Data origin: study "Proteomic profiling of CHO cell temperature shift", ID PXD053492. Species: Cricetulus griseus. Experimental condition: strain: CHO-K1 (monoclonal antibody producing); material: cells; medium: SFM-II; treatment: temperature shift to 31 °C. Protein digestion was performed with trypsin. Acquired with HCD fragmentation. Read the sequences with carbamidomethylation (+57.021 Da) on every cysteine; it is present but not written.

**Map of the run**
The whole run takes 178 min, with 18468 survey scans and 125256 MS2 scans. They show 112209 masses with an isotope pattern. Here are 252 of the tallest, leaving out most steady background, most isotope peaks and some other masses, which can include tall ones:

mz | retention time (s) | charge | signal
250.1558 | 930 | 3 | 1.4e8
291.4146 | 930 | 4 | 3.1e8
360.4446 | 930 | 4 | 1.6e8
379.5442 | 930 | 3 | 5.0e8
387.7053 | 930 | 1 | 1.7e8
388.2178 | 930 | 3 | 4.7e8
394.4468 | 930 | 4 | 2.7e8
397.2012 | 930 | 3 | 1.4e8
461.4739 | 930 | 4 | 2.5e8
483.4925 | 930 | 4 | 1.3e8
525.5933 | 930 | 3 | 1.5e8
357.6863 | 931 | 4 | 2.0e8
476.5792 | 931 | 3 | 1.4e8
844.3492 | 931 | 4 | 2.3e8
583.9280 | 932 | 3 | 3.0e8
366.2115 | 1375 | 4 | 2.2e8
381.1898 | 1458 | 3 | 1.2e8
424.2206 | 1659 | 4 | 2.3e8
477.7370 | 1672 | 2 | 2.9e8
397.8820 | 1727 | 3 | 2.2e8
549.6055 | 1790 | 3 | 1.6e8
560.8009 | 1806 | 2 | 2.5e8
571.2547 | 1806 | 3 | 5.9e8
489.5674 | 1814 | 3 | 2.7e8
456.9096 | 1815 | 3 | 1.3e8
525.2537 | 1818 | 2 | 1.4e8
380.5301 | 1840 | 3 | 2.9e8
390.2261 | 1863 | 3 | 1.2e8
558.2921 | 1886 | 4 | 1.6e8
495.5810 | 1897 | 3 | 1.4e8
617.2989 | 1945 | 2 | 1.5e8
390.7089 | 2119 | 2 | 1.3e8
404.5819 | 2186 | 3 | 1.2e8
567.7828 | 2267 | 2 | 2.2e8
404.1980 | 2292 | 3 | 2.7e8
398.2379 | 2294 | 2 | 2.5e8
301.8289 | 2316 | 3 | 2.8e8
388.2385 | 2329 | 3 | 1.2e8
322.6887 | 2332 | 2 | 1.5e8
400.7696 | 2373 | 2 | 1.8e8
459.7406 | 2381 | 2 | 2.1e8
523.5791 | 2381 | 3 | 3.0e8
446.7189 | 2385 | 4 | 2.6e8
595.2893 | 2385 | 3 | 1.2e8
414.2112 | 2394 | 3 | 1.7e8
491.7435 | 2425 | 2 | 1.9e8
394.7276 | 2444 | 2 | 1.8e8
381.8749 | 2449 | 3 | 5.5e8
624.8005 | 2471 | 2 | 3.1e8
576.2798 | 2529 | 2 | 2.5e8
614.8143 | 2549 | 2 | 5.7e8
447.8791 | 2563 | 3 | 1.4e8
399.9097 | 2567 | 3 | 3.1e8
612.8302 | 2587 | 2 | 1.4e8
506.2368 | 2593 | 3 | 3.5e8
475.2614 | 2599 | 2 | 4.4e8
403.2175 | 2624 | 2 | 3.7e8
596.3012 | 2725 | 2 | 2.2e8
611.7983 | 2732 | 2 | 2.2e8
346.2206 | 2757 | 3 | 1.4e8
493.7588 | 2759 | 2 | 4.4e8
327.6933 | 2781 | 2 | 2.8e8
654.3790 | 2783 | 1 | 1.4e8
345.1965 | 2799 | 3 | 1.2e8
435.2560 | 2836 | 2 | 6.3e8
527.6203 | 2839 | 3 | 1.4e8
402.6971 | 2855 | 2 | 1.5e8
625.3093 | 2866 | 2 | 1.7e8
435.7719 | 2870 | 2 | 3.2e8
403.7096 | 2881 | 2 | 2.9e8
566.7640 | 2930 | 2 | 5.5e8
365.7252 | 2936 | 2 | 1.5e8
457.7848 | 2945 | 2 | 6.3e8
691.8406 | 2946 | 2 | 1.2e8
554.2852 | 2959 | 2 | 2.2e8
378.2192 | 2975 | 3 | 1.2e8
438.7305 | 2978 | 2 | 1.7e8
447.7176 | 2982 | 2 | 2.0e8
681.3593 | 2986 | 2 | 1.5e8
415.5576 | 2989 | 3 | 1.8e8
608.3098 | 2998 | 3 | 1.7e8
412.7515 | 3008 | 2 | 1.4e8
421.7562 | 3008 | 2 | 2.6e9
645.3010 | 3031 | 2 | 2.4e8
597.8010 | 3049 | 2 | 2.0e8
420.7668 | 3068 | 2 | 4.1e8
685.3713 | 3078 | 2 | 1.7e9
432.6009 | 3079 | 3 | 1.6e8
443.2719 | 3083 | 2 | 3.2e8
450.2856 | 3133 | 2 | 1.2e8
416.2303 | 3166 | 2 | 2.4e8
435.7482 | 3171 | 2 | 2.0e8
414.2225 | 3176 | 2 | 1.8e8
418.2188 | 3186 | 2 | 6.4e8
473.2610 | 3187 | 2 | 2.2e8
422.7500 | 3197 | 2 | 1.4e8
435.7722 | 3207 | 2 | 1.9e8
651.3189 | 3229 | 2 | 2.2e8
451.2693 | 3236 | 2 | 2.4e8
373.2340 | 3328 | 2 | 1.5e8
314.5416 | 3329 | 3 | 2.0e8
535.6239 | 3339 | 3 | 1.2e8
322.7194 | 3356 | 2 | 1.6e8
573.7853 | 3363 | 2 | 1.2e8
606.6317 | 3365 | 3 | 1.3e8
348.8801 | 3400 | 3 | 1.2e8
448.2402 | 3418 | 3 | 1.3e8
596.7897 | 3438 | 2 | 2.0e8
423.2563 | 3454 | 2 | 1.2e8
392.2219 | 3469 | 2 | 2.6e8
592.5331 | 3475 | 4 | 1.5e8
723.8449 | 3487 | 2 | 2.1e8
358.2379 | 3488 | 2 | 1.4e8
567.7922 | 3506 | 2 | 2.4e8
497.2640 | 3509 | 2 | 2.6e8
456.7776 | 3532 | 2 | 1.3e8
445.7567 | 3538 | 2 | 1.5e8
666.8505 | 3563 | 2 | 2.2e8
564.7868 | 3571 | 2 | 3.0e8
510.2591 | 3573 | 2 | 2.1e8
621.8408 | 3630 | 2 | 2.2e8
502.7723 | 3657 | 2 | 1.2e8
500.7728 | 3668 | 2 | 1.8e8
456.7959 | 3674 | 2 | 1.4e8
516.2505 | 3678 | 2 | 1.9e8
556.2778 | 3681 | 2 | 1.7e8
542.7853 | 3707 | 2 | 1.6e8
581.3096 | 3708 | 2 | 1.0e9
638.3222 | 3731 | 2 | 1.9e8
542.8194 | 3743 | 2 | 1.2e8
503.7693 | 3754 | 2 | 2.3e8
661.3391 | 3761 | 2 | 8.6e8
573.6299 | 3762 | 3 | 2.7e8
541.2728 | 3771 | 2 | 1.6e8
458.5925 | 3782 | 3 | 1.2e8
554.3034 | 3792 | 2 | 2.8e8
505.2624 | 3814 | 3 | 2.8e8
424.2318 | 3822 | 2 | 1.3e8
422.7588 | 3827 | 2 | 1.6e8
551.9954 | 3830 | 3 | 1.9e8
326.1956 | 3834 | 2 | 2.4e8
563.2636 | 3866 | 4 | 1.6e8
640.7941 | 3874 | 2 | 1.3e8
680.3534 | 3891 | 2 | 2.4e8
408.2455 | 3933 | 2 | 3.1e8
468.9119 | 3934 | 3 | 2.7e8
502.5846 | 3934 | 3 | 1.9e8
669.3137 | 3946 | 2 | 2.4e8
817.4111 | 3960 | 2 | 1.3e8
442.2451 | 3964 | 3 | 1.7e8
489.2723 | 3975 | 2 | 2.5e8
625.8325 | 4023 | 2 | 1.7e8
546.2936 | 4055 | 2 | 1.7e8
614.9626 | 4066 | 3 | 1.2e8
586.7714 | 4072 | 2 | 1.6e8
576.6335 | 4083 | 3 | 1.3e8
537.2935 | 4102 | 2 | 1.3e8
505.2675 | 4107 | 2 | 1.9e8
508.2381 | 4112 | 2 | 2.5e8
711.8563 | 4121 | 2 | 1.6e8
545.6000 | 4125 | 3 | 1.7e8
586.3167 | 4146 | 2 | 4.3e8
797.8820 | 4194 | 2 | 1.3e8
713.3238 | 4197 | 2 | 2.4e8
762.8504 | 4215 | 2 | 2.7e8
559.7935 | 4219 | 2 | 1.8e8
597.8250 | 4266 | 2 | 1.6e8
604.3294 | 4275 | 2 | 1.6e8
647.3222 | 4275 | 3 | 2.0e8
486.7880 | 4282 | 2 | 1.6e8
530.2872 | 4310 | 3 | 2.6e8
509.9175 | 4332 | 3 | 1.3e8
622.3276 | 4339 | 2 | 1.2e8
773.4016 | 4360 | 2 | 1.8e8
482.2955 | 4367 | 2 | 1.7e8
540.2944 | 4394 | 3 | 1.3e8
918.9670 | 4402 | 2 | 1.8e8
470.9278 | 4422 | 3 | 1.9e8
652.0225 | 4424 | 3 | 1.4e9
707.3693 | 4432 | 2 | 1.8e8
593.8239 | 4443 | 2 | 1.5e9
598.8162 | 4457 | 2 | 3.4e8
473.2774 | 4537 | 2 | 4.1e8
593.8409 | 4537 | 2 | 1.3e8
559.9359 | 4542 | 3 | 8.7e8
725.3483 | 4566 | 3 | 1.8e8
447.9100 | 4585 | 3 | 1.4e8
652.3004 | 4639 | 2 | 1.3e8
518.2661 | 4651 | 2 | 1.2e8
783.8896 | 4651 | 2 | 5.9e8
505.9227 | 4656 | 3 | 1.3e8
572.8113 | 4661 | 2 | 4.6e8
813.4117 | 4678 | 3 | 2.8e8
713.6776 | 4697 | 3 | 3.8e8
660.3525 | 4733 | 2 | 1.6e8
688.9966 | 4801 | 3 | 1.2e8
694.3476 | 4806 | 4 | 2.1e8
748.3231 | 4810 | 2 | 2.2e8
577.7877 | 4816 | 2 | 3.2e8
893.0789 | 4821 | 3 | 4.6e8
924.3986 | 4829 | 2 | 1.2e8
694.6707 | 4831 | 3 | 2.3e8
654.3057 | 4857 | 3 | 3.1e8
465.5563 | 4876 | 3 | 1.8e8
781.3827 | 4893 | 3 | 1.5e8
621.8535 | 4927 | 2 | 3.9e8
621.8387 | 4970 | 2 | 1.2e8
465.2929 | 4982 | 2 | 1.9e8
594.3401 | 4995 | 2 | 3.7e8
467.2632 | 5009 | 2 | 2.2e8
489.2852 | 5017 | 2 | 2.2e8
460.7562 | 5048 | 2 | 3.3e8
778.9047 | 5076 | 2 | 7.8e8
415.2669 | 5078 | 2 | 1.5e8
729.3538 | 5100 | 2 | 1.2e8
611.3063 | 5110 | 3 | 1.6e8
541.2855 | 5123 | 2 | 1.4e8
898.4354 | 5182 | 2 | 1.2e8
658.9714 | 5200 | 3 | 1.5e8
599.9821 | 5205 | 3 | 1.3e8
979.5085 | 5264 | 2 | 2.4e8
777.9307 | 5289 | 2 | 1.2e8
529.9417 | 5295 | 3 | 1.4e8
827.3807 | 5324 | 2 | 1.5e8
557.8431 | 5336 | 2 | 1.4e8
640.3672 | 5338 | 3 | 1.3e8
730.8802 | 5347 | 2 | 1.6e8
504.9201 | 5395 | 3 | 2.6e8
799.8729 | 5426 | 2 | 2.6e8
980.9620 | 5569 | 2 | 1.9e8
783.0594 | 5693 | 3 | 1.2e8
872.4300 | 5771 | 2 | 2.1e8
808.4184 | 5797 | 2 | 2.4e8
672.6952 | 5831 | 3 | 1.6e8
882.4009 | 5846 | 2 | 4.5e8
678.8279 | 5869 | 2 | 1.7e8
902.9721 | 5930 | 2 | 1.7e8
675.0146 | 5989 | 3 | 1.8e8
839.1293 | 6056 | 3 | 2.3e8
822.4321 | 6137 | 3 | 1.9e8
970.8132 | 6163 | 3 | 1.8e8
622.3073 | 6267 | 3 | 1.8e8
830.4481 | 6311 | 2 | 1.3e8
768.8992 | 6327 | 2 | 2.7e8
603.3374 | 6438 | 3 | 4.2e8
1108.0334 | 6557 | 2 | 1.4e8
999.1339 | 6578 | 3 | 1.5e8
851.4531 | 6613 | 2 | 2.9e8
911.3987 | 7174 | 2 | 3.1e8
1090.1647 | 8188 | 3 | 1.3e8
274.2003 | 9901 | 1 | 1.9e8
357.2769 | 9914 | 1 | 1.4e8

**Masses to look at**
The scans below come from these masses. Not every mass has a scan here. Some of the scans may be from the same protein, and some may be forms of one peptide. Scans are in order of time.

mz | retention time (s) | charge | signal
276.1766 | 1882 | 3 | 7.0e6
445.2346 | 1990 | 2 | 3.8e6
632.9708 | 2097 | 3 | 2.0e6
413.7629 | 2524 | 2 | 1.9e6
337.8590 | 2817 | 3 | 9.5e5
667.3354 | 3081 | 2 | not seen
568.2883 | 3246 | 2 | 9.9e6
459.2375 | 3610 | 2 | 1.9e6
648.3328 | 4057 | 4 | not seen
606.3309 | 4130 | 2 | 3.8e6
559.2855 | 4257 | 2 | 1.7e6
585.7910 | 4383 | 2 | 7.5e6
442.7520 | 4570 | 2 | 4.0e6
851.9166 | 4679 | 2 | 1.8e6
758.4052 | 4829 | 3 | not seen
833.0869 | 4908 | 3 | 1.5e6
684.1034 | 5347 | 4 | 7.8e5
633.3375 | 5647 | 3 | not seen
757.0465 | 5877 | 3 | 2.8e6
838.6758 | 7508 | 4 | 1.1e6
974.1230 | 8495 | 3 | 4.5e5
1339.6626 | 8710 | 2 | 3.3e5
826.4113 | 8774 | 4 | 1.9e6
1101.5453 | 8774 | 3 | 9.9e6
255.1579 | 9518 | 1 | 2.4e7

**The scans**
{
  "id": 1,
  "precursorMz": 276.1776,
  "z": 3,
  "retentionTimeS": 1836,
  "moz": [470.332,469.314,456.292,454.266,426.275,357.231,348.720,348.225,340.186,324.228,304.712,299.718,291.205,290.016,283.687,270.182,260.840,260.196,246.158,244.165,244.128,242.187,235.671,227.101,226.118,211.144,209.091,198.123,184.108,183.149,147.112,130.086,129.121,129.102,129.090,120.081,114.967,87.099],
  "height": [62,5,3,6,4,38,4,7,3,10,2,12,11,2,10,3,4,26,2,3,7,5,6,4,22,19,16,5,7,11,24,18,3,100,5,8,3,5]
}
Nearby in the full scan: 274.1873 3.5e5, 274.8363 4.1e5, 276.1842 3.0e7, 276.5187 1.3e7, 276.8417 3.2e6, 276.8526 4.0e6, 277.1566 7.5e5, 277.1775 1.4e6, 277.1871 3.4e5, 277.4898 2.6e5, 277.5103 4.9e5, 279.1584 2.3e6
Assignment: KMPLPLK
Confidence: medium
Protein: Phenylalanine--tRNA ligase beta subunit (Farsb, G3IBQ9), if the peptide is right
Peak labels: y1 147.112 | y2 260.196 | y4 470.332 | y4^2 235.671 | y1-18 129.102 | y1-17 130.086 | y2-18 242.187 | int(LPL) 324.228

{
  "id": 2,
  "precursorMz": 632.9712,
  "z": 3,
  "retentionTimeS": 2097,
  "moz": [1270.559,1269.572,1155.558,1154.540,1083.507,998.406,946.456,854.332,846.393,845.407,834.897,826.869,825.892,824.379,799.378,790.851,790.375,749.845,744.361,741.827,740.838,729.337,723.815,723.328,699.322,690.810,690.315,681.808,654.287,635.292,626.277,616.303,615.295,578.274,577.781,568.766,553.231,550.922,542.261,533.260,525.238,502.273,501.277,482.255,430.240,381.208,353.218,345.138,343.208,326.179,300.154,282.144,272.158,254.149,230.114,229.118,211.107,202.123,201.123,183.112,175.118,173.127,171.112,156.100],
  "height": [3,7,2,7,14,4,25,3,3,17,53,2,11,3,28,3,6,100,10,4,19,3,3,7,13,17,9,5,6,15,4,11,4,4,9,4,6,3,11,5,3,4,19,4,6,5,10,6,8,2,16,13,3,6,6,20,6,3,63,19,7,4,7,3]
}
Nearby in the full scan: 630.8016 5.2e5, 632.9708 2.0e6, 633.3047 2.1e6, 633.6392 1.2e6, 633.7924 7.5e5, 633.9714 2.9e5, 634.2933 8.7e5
Assignment: EVAVTQDAHTTQDASPAR
Confidence: high
Protein: Vacuolar protein sorting 13C (A0A8C2M076)
Peak labels: y1 175.118 | y3 343.208 | y4 430.240 | y5 501.277 | y6 616.303 | y7 744.361 | y8 845.407 | y9 946.456 | y10 1083.507 | y10^2 542.261 | y11^2 577.781 | y12 1269.572 | y12^2 635.292 | y13^2 699.322 | y14^2 749.845 | y15^2 799.378 | y16^2 834.897 | b2 229.118 | b3 300.154 | y3-17 326.179 | y10-18^2 533.260 | y13-17^2 690.810 | y14-18^2 740.838 | y15-18^2 790.375 | y16-18^2 825.892 | b2-18 211.107 | b3-18 282.144 | b4-18 381.208 | b5-18 482.255 | b11-17^2 568.766 | a2 201.123 | a3 272.158 | int(VA) 171.112 | int(TQ) 230.114 | int(TQD) 345.138 | a2 13C 202.123

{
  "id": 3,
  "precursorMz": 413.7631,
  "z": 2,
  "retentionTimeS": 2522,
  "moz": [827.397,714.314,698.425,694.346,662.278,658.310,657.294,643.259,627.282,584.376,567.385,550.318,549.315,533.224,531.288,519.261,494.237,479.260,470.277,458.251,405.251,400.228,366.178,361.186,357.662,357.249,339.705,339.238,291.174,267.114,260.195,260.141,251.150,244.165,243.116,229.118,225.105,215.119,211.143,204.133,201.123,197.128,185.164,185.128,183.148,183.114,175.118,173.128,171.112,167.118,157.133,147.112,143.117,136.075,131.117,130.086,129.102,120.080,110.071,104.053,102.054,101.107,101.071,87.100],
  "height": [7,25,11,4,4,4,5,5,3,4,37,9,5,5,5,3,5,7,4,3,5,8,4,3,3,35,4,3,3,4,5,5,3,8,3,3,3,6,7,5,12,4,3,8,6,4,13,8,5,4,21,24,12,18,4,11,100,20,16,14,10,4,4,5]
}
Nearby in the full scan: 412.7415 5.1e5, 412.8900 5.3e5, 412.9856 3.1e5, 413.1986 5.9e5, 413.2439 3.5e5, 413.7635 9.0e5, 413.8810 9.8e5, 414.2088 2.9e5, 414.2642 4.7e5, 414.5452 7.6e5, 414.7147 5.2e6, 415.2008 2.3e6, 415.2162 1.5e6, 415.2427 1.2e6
Assignment: KMPLPLK
Confidence: high
Protein: Phenylalanine--tRNA ligase beta subunit (Farsb, G3IBQ9)
Peak labels: y1 147.112 | y2 260.195 | y3 357.249 | y5 567.385 | y6 698.425 | b2 260.141 | b4 470.277 | y1-18 129.102 | y1-17 130.086 | y3-18 339.238 | b2-17 243.116 | b5-18 549.315 | a1 101.107 | prec-17^2 405.251 | M immonium 104.053

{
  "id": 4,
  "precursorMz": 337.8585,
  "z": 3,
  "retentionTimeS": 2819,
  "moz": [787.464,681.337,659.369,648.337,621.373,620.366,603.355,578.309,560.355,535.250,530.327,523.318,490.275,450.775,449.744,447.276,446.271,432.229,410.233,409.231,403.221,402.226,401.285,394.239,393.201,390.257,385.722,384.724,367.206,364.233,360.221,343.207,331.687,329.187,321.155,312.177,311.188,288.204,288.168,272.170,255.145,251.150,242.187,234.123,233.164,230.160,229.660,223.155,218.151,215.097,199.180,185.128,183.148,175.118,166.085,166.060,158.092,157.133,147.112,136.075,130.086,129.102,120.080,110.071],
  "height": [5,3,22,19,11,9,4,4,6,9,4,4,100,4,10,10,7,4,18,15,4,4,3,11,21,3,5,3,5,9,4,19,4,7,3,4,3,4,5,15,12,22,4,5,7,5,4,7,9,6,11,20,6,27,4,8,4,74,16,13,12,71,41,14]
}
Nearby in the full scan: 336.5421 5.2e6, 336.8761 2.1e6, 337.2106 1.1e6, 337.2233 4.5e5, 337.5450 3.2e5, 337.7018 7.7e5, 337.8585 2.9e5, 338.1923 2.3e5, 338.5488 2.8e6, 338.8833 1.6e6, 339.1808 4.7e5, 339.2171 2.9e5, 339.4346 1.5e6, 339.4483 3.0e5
Assignment: ILHLGMEAK
Confidence: high
Protein: Vacuolar protein sorting 13C (A0A8C2M076)
Peak labels: y1 147.112 | y2 218.151 | y5 535.250 | y6 648.337 | y7^2 393.201 | y8^2 449.744 | b3 364.233 | y1-18 129.102 | y1-17 130.086 | b4-18^2 230.160 | a2 199.180 | H immonium 110.071
Probable co-eluting peptide: LIKEELIR [z=3] - y1 175.118 | y2 288.204 | y3 401.285 | y4 530.327 | y5 659.369 | y6 787.464

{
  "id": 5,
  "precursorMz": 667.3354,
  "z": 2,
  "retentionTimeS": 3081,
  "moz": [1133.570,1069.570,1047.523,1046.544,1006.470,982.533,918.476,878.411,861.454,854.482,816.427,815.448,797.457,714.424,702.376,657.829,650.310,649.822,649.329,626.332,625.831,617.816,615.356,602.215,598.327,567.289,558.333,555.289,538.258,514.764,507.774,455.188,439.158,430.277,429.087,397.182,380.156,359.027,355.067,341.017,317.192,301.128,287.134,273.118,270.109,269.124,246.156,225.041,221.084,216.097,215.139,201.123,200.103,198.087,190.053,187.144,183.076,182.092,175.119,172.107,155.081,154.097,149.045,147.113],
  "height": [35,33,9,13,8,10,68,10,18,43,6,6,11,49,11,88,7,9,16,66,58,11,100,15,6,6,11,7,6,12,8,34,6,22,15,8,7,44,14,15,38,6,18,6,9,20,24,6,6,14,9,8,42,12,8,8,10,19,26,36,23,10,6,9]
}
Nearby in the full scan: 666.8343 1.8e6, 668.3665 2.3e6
Assignment: not identified

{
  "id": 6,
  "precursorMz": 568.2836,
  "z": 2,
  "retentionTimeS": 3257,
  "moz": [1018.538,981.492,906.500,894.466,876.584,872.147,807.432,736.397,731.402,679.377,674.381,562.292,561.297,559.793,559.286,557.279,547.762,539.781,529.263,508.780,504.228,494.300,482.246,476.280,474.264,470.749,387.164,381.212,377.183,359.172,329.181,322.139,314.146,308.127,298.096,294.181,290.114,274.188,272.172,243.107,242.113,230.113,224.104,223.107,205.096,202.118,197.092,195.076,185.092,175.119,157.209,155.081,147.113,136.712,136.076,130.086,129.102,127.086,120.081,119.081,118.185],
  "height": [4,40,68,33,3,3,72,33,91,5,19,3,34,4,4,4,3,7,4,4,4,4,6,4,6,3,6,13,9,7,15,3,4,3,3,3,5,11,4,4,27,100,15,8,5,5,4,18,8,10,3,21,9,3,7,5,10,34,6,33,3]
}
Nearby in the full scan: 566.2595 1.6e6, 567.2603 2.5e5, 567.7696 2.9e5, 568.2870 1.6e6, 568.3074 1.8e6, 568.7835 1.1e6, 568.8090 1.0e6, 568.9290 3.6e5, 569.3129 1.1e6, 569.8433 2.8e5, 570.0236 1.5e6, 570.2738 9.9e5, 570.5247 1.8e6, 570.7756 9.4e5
Assignment: GPSYGLSAEVR
Confidence: fairly high
Protein: Calponin (Cnn2, A0A8C2LX15)
Peak labels: y1 175.119 | y2 274.188 | y4 474.264 | y5 561.297 | y6 674.381 | y7 731.402 | y8 894.466 | y9 981.492 | y10^2 539.781 | b2 155.081 | b3 242.113 | y6-17^2 329.181 | y9-18^2 482.246 | b3-18 224.104 | b4-18 387.164 | a2 127.086 | prec-18^2 559.286 | int(PS) 185.092 | Y immonium 136.076
Probable co-eluting peptide: TQVAGGQLSFK [z=2] - y1 147.113 | b2 230.113 | y2 294.181 | y3 381.212 | y6 679.377 | y7 736.397 | y8 807.432 | y9 906.500

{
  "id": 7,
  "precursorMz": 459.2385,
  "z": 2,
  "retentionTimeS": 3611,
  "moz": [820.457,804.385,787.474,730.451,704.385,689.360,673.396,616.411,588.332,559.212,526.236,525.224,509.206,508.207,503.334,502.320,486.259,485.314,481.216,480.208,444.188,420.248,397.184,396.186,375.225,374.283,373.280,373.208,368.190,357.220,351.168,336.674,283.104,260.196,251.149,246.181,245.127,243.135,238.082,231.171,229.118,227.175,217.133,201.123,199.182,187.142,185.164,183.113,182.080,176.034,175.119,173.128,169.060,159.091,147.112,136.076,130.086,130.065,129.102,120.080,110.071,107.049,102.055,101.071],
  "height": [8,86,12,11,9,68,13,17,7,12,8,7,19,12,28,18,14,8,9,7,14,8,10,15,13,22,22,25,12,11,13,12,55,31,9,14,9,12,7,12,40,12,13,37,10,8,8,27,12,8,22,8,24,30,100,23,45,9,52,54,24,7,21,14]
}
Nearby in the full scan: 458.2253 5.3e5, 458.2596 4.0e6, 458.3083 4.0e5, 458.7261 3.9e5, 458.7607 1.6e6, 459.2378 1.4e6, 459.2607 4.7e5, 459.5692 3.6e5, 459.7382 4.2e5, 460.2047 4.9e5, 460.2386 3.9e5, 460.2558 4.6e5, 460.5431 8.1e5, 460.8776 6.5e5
Assignment: LDWQEVK
Confidence: fairly high
Protein: Small ribosomal subunit protein uS5m (Mrps5, G3H025)
Peak labels: y1 147.112 | y2 246.181 | y3 375.225 | y5 689.360 | y6 804.385 | b2 229.118 | y1-18 129.102 | y1-17 130.086 | y4-17 486.259 | y5-17^2 336.674 | b3-18 397.184 | a2 201.123 | int(WQE) 444.188 | int(DWQE) 559.212 | Q immonium 101.071 | E immonium 102.055 | W immonium 159.091

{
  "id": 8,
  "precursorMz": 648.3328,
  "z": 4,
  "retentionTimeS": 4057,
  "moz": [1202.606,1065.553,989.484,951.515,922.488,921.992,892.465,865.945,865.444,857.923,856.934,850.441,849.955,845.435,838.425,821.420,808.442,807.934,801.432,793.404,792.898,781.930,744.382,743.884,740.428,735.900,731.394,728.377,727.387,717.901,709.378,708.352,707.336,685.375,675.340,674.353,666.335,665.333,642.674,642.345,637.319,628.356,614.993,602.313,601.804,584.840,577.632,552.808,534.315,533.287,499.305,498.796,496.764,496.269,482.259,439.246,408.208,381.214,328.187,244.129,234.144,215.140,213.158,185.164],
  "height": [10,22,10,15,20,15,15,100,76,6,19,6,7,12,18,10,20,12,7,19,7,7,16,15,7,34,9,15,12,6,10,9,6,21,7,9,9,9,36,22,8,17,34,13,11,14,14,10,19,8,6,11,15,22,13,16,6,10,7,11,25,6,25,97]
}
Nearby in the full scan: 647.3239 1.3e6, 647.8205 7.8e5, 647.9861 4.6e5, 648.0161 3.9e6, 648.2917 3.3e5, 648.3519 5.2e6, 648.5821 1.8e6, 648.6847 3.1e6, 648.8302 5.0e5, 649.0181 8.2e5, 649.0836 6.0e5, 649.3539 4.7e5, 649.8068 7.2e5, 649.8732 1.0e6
Assignment: KLEEDISSSMTNSTAASRPPVTLR
Confidence: fairly high
Protein: Poly(RC)-binding protein 2 (I79_014816, G3HV39)
Peak labels: y9^2 498.796 | y10^2 534.315 | y11^2 584.840 | y12^2 628.356 | y13^2 685.375 | y14^2 735.900 | y15^2 801.432 | y23^3 821.420 | b6 728.377 | b7^2 408.208 | b9 989.484 | y14-17^2 727.387 | y15-17^2 792.898 | b4-18 482.259

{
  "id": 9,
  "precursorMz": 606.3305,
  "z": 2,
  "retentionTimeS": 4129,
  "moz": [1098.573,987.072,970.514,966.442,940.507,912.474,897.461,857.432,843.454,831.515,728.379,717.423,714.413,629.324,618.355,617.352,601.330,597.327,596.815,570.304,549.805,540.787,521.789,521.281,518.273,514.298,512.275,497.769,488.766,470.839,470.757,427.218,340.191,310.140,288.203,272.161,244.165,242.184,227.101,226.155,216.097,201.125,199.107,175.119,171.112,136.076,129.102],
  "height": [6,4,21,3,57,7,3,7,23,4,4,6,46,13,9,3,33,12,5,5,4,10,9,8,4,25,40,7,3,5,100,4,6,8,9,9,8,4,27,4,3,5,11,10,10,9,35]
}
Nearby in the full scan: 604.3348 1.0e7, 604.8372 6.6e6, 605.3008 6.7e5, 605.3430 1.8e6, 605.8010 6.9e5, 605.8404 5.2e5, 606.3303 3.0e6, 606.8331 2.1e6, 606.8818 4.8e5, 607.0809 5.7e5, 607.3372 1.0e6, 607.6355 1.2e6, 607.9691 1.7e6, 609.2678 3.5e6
Assignment: LGTPELSPIER
Confidence: high
Protein: Acetyl-CoA carboxylase 1 (Acaca, A0A8C2N3F7)
Peak labels: y1 175.119 | y4 514.298 | y5 601.330 | y6 714.413 | y7 843.454 | y8 940.507 | y8^2 470.757 | y9^2 521.281 | y10 1098.573 | b2 171.112 | b3 272.161 | y9-18^2 512.275 | y10-18^2 540.787 | a3 244.165 | prec-18^2 597.327 | int(TP) 199.107 | int(LS) 201.125 | int(PE) 227.101 | int(PELS) 427.218

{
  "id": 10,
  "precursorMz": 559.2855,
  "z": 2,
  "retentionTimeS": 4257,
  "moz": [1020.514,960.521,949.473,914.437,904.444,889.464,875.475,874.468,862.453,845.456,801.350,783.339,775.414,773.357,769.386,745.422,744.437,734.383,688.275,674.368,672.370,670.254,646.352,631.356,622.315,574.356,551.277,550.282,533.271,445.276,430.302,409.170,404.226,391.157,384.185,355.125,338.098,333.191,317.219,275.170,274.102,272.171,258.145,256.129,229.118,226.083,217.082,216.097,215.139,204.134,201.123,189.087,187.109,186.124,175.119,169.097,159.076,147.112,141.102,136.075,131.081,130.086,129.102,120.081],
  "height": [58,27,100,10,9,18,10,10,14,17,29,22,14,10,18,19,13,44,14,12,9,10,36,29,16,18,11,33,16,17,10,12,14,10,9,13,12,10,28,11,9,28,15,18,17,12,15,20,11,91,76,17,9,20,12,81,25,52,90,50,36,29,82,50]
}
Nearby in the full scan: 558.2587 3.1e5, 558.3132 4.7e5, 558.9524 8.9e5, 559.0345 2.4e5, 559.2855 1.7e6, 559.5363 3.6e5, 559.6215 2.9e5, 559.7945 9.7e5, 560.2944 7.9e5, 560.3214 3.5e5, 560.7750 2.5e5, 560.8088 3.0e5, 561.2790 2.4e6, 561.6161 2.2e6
Assignment: PASQCGSLIGK
Confidence: high
Protein: Poly(RC)-binding protein 2 (I79_014816, G3HV39)
Peak labels: y1 147.112 | y2 204.134 | y3 317.219 | y4 430.302 | y6 574.356 | y7 734.383 | y8 862.453 | y9 949.473 | y10 1020.514 | b2 169.097 | b3 256.129 | b4 384.185 | b7 688.275 | b8 801.350 | b9 914.437 | y1-18 129.102 | y1-17 130.086 | y2-18 186.124 | y2-17 187.109 | b7-18 670.254 | b8-18 783.339 | a2 141.102 | a8 773.357 | prec-18^2 550.282 | int(AS-28) 131.081 | int(AS) 159.076 | int(SL) 201.123 | int(SQ) 216.097 | int(GSL) 258.145

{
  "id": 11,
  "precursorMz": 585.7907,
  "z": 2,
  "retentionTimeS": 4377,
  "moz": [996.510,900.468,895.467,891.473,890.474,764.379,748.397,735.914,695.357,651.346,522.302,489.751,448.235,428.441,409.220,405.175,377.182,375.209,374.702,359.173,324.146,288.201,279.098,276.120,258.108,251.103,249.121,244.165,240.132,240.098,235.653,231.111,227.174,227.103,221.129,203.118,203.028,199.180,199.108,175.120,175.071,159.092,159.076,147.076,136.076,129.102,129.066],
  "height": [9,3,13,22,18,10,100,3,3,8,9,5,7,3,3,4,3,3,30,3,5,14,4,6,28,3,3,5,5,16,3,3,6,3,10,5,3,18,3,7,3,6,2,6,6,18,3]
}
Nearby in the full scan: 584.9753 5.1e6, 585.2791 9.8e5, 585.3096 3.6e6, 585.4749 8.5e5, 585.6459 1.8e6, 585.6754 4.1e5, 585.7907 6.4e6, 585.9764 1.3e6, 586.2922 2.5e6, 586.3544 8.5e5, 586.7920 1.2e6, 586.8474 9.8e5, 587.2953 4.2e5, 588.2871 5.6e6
Assignment: SSTFPELAYR
Confidence: high
Protein: Phenylalanine--tRNA ligase beta subunit (Farsb, G3IBQ9)
Peak labels: y1 175.120 | y3 409.220 | y4 522.302 | y5 651.346 | y6 748.397 | y6^2 374.702 | y7 895.467 | y7^2 448.235 | y8 996.510 | b2 175.071 | b3 276.120 | y8-18^2 489.751 | b3-18 258.108 | b4-18 405.175 | a2 147.076 | int(PE-28) 199.108 | int(TF-28) 221.129 | int(PE) 227.103 | int(TF-18) 231.111 | int(TF) 249.121 | Y immonium 136.076

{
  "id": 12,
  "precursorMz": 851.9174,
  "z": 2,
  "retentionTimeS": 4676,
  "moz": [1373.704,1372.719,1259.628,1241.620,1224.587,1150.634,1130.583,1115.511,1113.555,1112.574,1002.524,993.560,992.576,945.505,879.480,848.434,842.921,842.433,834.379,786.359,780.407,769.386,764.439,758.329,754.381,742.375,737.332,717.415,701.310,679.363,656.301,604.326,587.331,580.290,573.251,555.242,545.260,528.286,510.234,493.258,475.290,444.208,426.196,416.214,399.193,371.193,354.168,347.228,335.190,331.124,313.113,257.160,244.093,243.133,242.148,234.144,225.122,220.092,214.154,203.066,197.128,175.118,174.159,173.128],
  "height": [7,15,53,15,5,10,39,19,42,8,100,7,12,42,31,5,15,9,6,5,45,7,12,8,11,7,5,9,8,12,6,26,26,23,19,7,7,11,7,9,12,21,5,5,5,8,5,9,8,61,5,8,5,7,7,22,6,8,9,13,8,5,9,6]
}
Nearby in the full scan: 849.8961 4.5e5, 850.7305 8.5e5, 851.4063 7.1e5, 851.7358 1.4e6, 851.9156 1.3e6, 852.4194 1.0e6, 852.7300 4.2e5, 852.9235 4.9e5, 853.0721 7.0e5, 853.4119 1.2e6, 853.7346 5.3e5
Assignment: SDQLEQGPMIEQLSK
Confidence: high
Protein: Large ribosomal subunit protein mL42 (Mrpl42, A0A8C2LY61)
Peak labels: y2 234.144 | y3 347.228 | y4 475.290 | y5 604.326 | y6 717.415 | y8 945.505 | y9 1002.524 | y10 1130.583 | y11 1259.628 | y12 1372.719 | b2 203.066 | b3 331.124 | b4 444.208 | b5 573.251 | b6 701.310 | b7 758.329 | y7-17^2 416.214 | y9-17^2 493.258 | y10-18 1112.574 | y10-17 1113.555 | y11-18 1241.620 | y13-17^2 742.375 | b3-18 313.113 | b4-18 426.196 | b5-18 555.242 | prec-18^2 842.921 | int(QL-28) 214.154 | int(LE-18) 225.122 | int(QL) 242.148 | int(LE) 243.133 | int(DQ) 244.093 | int(QLE) 371.193

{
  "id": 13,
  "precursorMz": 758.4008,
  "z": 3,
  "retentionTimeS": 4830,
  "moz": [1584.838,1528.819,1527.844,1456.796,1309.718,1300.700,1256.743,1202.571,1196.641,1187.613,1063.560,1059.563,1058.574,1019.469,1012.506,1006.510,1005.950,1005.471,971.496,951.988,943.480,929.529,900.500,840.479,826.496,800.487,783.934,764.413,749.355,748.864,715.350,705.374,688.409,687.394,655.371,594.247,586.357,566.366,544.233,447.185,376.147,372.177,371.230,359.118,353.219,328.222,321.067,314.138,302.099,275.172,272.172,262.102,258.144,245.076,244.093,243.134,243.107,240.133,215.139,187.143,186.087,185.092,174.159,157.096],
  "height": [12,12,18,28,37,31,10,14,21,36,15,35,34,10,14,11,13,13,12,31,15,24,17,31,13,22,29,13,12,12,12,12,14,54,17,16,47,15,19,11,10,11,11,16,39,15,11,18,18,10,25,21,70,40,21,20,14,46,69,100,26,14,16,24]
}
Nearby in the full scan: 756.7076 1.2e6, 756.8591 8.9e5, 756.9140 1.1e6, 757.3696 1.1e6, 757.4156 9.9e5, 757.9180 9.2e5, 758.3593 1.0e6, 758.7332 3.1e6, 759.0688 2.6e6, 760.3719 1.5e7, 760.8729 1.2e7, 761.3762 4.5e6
Assignment: GVTIPYRPKPSSSPVIFAGGQD
Confidence: fairly high
Protein: Poly(RC)-binding protein 2 (I79_014816, G3HV39)
Peak labels: y2 262.102 | y4 376.147 | y5 447.185 | y6 594.247 | y18^2 951.988 | b2 157.096 | b3 258.144 | b4 371.230 | b15^2 783.934 | b16^2 840.479 | y2-18 244.093 | y2-17 245.076 | y3-17 302.099 | y4-17 359.118 | y18-17^2 943.480 | b3-18 240.133 | b4-18 353.219 | int(AGG) 186.087 | int(GGQ) 243.107

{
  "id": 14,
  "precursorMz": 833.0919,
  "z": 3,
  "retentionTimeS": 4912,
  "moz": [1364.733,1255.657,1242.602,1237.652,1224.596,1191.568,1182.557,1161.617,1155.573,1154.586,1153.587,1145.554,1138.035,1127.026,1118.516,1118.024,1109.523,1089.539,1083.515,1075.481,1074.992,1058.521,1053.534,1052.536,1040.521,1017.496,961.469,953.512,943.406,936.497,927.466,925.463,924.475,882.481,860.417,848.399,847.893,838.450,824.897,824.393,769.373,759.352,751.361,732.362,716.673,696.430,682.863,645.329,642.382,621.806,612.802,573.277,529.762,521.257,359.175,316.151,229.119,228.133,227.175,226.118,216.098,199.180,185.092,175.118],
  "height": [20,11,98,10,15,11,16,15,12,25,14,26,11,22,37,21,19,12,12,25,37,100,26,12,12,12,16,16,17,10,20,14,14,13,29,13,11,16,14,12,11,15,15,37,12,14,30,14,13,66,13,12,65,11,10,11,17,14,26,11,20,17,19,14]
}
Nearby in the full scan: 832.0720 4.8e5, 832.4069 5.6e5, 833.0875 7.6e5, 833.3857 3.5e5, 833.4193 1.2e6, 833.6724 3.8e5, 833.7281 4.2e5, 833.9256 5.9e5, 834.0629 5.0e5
Assignment: ILLENLGEASSQPSPTQSAQEAAR
Confidence: fairly high
Protein: Vacuolar protein sorting 13C (A0A8C2M076)
Peak labels: y1 175.118 | y6 645.329 | y7 732.362 | y8 860.417 | y9 961.469 | y10 1058.521 | y10^2 529.762 | y11 1145.554 | y11^2 573.277 | y12 1242.602 | y12^2 621.806 | b2 227.175 | b6 696.430 | b8 882.481 | b12 1255.657 | y10-18 1040.521 | y10-17^2 521.257 | y12-18 1224.596 | y12-18^2 612.802 | y22-18^2 1127.026 | b9-17 936.497 | b12-18 1237.652 | a2 199.180 | int(PS) 185.092 | int(SQ) 216.098 | int(QP) 226.118 | int(NL) 228.133

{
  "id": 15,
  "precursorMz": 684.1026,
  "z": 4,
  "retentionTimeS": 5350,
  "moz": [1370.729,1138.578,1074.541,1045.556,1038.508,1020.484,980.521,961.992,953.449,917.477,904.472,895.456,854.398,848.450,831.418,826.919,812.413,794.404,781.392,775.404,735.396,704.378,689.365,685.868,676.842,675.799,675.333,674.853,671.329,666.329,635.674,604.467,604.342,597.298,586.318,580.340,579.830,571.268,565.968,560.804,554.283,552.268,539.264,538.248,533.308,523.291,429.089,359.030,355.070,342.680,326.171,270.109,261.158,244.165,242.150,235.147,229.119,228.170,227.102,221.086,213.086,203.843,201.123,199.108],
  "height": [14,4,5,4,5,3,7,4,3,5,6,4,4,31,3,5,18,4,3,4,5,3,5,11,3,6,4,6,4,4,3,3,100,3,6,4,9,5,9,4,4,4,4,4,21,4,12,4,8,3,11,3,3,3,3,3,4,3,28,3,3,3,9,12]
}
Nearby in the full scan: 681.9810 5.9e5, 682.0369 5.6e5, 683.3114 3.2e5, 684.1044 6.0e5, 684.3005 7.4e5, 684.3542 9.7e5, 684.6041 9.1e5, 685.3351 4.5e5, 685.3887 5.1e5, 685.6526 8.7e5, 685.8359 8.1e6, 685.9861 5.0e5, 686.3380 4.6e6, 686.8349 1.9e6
Assignment: GALSKEPEPEPEVPDIKLDWQEVK
Confidence: fairly high
Protein: Small ribosomal subunit protein uS5m (Mrps5, G3H025)
Peak labels: y5 689.365 | y7 917.477 | y8 1045.556 | y8^2 523.291 | y9^2 579.830 | y11 1370.729 | y11^2 685.868 | y12^2 735.396 | y14^2 848.450 | y14^3 565.968 | y18^2 1074.541 | y21^3 831.418 | b3 242.150 | b6 586.318 | b8 812.413 | b10 1038.508 | y2-18 228.170 | b8-18 794.404 | b10-18 1020.484 | int(PEV) 326.171 | int(PEVPD) 538.248 | int(PEPEV) 552.268

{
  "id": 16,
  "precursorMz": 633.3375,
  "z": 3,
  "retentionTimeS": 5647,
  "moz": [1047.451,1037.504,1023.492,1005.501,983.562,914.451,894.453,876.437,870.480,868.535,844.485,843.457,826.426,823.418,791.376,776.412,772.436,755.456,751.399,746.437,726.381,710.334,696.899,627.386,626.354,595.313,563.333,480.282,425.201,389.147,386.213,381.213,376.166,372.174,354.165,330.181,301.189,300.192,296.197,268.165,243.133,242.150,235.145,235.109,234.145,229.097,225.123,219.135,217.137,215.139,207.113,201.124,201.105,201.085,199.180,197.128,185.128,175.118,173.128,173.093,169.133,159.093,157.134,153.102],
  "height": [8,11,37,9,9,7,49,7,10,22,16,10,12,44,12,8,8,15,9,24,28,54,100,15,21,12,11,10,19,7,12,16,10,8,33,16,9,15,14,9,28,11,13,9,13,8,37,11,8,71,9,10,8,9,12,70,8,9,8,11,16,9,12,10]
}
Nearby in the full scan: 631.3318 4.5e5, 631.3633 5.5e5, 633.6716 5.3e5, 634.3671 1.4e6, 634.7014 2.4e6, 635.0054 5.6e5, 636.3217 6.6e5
Assignment: FSLVPVEHYSLPPVADK
Confidence: very low
Protein: Vacuolar protein sorting 13C (A0A8C2M076), if the peptide is right
Peak labels: y6 626.354 | y13^2 726.381 | b2 235.109 | b7 772.436 | b16^2 876.437 | b3-18 330.181 | a2 207.113

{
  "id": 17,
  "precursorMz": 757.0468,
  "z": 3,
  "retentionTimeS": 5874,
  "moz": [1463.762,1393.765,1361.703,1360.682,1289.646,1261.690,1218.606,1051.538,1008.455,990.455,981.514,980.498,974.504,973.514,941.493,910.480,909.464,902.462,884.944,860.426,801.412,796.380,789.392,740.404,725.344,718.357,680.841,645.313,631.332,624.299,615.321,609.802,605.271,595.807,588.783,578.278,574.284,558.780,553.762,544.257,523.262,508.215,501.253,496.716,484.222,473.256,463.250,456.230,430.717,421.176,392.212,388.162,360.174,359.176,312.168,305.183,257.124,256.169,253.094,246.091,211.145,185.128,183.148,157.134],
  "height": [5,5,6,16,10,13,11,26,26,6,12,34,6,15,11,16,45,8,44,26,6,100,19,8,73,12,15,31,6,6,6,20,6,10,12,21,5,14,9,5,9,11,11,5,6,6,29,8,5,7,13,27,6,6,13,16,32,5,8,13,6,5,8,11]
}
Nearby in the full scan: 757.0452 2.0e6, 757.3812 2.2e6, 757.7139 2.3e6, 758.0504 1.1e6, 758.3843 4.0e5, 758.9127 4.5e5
Assignment: AANMIPAHDSPLAALAFDASGTK
Confidence: high
Protein: WD repeat domain phosphoinositide-interacting protein 2 (Wipi2, G3GVD7)
Peak labels: y3 305.183 | y4 392.212 | y5 463.250 | y6 578.278 | y7 725.344 | y8 796.380 | y9 909.464 | y10 980.498 | y11 1051.538 | y13 1261.690 | y13^2 631.332 | y15 1463.762 | y18^2 884.944 | y19^2 941.493 | b3 257.124 | b4 388.162 | b5 501.253 | b10 1008.455 | b12 1218.606 | b12^2 609.802 | b13 1289.646 | b13^2 645.313 | b14 1360.682 | b14^2 680.841 | b5-17 484.222 | b10-18 990.455 | b11-18^2 544.257 | a5 473.256 | int(LA-28) 157.134 | int(IP-28) 183.148 | int(LA) 185.128 | int(IP) 211.145 | int(NM) 246.091 | int(HD) 253.094 | int(NMI) 359.176 | int(NMIP) 456.230 | int(PAHDS) 508.215 | int(PAHDSP) 605.271

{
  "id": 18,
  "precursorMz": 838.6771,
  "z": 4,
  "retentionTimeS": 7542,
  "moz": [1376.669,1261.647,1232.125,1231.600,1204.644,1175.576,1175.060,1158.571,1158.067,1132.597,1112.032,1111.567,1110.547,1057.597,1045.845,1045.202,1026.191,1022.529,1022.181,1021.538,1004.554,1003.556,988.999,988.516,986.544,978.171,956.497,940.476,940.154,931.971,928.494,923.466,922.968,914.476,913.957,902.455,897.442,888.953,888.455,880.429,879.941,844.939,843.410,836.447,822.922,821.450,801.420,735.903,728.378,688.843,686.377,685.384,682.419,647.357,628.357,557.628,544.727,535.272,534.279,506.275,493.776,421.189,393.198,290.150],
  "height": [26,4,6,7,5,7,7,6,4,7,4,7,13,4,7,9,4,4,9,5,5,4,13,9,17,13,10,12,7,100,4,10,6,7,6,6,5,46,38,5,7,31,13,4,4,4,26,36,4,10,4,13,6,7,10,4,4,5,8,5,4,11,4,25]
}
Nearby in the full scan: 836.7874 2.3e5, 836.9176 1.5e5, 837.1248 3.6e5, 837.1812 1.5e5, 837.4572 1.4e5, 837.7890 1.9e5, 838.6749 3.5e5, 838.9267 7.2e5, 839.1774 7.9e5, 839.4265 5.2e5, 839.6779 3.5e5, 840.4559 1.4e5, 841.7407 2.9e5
Compared with scan 8, this peptide measures about 761.38 Da heavier. The peaks in common include scan 8's y12^2, y13^2, y14^2 and y15^2.
Assignment: AFAMIIDKLEEDISSSMTNSTAASRPPVTLR
Confidence: high
Protein: Poly(RC)-binding protein 2 (I79_014816, G3HV39)
Peak labels: y6 682.419 | y12^2 628.357 | y13^2 685.384 | y14^2 735.903 | y15^2 801.420 | y16^2 844.939 | y17^2 888.455 | y18^2 931.971 | y19^2 988.516 | y21^2 1110.547 | y22^2 1175.060 | y23^2 1231.600 | y25^3 902.455 | y26^3 940.154 | y28^3 1021.538 | y29^3 1045.202 | b3 290.150 | b4 421.189 | b5 534.279 | b6 647.357 | b9 1003.556 | b10 1132.597 | b11 1261.647 | b12 1376.669 | b12^2 688.843 | b29^3 1022.181 | y17-17^2 879.941 | y18-18^2 922.968 | y18-17^2 923.466 | b9-17 986.544 | b9-17^2 493.776 | a5 506.275 | y17^2 13C 888.953 | b9 13C 1004.554

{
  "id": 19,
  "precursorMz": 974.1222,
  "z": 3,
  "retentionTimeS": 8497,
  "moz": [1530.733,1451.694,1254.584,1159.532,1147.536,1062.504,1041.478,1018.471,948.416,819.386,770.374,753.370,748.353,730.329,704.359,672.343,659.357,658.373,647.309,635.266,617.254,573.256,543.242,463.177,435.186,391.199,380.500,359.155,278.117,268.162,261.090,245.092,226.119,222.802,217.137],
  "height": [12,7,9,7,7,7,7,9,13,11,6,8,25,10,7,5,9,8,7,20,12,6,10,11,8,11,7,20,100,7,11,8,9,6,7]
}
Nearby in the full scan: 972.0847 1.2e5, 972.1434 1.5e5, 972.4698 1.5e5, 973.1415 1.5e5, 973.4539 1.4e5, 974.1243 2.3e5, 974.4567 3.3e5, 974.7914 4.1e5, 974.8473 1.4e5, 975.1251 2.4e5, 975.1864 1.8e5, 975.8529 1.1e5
Assignment: TAFDEAIAELDTLSEESYKDSTLIMQ
Confidence: fairly high
Protein: 14-3-3 protein zeta/delta (Ywhaz, G3HKZ1)
Peak labels: y2 278.117 | y3 391.199 | b4 435.186 | b6 635.266 | b7 748.353 | b8 819.386 | y2-17 261.090 | b6-18 617.254 | int(AFDE) 463.177

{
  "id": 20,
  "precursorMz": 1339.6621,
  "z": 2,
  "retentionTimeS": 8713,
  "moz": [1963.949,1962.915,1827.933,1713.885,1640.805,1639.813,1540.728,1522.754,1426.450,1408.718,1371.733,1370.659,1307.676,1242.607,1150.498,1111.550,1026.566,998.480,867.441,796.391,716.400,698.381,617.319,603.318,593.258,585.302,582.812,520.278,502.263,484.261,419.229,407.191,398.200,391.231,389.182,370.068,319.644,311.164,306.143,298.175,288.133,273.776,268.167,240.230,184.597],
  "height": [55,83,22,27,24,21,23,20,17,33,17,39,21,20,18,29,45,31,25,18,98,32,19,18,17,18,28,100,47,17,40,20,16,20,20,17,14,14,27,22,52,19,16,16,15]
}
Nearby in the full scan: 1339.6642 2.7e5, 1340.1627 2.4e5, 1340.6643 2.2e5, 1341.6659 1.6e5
Assignment: none found

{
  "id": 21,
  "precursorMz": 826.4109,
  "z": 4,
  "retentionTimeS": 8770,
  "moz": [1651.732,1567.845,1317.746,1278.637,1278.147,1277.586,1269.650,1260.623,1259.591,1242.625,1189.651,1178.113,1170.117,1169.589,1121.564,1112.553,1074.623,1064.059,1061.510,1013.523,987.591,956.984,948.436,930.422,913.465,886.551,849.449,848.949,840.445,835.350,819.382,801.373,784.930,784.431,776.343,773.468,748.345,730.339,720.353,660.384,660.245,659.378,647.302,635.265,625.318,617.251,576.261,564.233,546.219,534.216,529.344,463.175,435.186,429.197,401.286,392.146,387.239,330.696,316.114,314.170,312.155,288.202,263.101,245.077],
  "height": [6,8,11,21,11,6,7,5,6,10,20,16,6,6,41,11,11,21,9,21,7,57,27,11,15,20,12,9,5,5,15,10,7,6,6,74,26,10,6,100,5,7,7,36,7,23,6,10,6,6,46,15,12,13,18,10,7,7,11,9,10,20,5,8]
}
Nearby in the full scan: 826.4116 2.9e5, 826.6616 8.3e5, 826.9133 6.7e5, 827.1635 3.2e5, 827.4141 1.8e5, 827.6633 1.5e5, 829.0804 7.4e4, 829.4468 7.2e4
Against scan 19, this peptide measures about 382.27 Da heavier. Shared peaks include scan 19's b4, b6, b7 and b8. Moved by the same mass: that scan's y2 to 660.384 (y5 here), y3 to 773.468 (y6 here).
Assignment: TAFDEAIAELDTLSEESYKDSTLIMQLLR
Confidence: high
Protein: 14-3-3 protein zeta/delta (Ywhaz, G3HKZ1)
Peak labels: y2 288.202 | y3 401.286 | y4 529.344 | y5 660.384 | y5^2 330.696 | y6 773.468 | y6^2 387.239 | y7 886.551 | y8 987.591 | y9 1074.623 | y10 1189.651 | y11 1317.746 | y11^2 659.378 | y13 1567.845 | y13^2 784.431 | y14^2 848.949 | y15^2 913.465 | y16^2 956.984 | y17^2 1013.523 | y18^2 1064.059 | y19^2 1121.564 | y20^2 1178.113 | y21^2 1242.625 | y22^2 1278.147 | b4 435.186 | b5 564.233 | b6 635.265 | b7 748.345 | b8 819.382 | b9 948.436 | b10 1061.510 | b12 1277.586 | y19-18^2 1112.553 | y20-17^2 1169.589 | b5-18 546.219 | b6-18 617.251 | b7-18 730.339 | b8-18 801.373 | b9-18 930.422 | a7 720.353 | int(DE) 245.077 | int(FD) 263.101 | int(EAI) 314.170 | int(DEA) 316.114 | int(FDE) 392.146 | int(DEAI) 429.197 | y13^2 13C 784.930 | y14^2 13C 849.449 | y22^2 13C 1278.637

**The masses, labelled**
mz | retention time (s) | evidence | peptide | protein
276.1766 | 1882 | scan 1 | KMPLPLK (uncertain) | Farsb, if the peptide is right
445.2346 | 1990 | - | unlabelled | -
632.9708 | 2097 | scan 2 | EVAVTQDAHTTQDASPAR | Vacuolar protein sorting 13C (A0A8C2M076)
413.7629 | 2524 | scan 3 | KMPLPLK | Farsb
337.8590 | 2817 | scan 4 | ILHLGMEAK | Vacuolar protein sorting 13C (A0A8C2M076)
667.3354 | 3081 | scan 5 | unlabelled | -
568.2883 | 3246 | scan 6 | GPSYGLSAEVR | Cnn2
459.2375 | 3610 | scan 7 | LDWQEVK | Mrps5
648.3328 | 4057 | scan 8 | KLEEDISSSMTNSTAASRPPVTLR | Poly(RC)-binding protein 2 (G3HV39)
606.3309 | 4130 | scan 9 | LGTPELSPIER | Acaca
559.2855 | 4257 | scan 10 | PASQCGSLIGK | Poly(RC)-binding protein 2 (G3HV39)
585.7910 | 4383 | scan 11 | SSTFPELAYR | Farsb
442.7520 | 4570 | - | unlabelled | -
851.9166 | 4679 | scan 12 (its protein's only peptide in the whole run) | SDQLEQGPMIEQLSK | Mrpl42 (rests on one peptide)
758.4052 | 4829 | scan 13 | GVTIPYRPKPSSSPVIFAGGQD | Poly(RC)-binding protein 2 (G3HV39)
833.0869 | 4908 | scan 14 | ILLENLGEASSQPSPTQSAQEAAR | Vacuolar protein sorting 13C (A0A8C2M076)
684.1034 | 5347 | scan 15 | GALSKEPEPEPEVPDIKLDWQEVK | Mrps5
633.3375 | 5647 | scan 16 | FSLVPVEHYSLPPVADK (only a guess) | Vacuolar protein sorting 13C (A0A8C2M076), if the peptide is right
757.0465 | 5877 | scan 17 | AANMIPAHDSPLAALAFDASGTK | Wipi2
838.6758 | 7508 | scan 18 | AFAMIIDKLEEDISSSMTNSTAASRPPVTLR | Poly(RC)-binding protein 2 (G3HV39)
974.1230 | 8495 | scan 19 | TAFDEAIAELDTLSEESYKDSTLIMQ | Ywhaz
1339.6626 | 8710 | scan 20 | unlabelled | -
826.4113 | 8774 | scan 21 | TAFDEAIAELDTLSEESYKDSTLIMQLLR | Ywhaz
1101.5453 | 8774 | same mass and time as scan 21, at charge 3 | TAFDEAIAELDTLSEESYKDSTLIMQLLR | Ywhaz
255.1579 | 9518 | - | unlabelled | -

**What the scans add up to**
- Scans 2, 4 and 14: 3 peptides of Vacuolar protein sorting 13C (A0A8C2M076). These scans cover residues 1390-1407, 1448-1456 and 1874-1897 of its 3742 residues. Scan 16 may belong here too.
- Scans 3 and 11: 2 peptides of Phenylalanine--tRNA ligase beta subunit (Farsb, G3IBQ9). These scans cover residues 296-305 and 467-473 of its 589 residues. Scan 1 may belong here too.
- Scans 7 and 15: 2 peptides of Small ribosomal subunit protein uS5m (Mrps5, G3H025). These scans cover residues 390-413 of its 431 residues.
- Scans 8, 10, 13 and 18: 4 peptides of Poly(RC)-binding protein 2 (I79_014816, G3HV39). These scans cover residues 71-101, 105-115 and 173-194 of its 362 residues.
- Scans 19 and 21: 2 peptides of 14-3-3 protein zeta/delta (Ywhaz, G3HKZ1). These scans cover residues 194-222 of its 245 residues.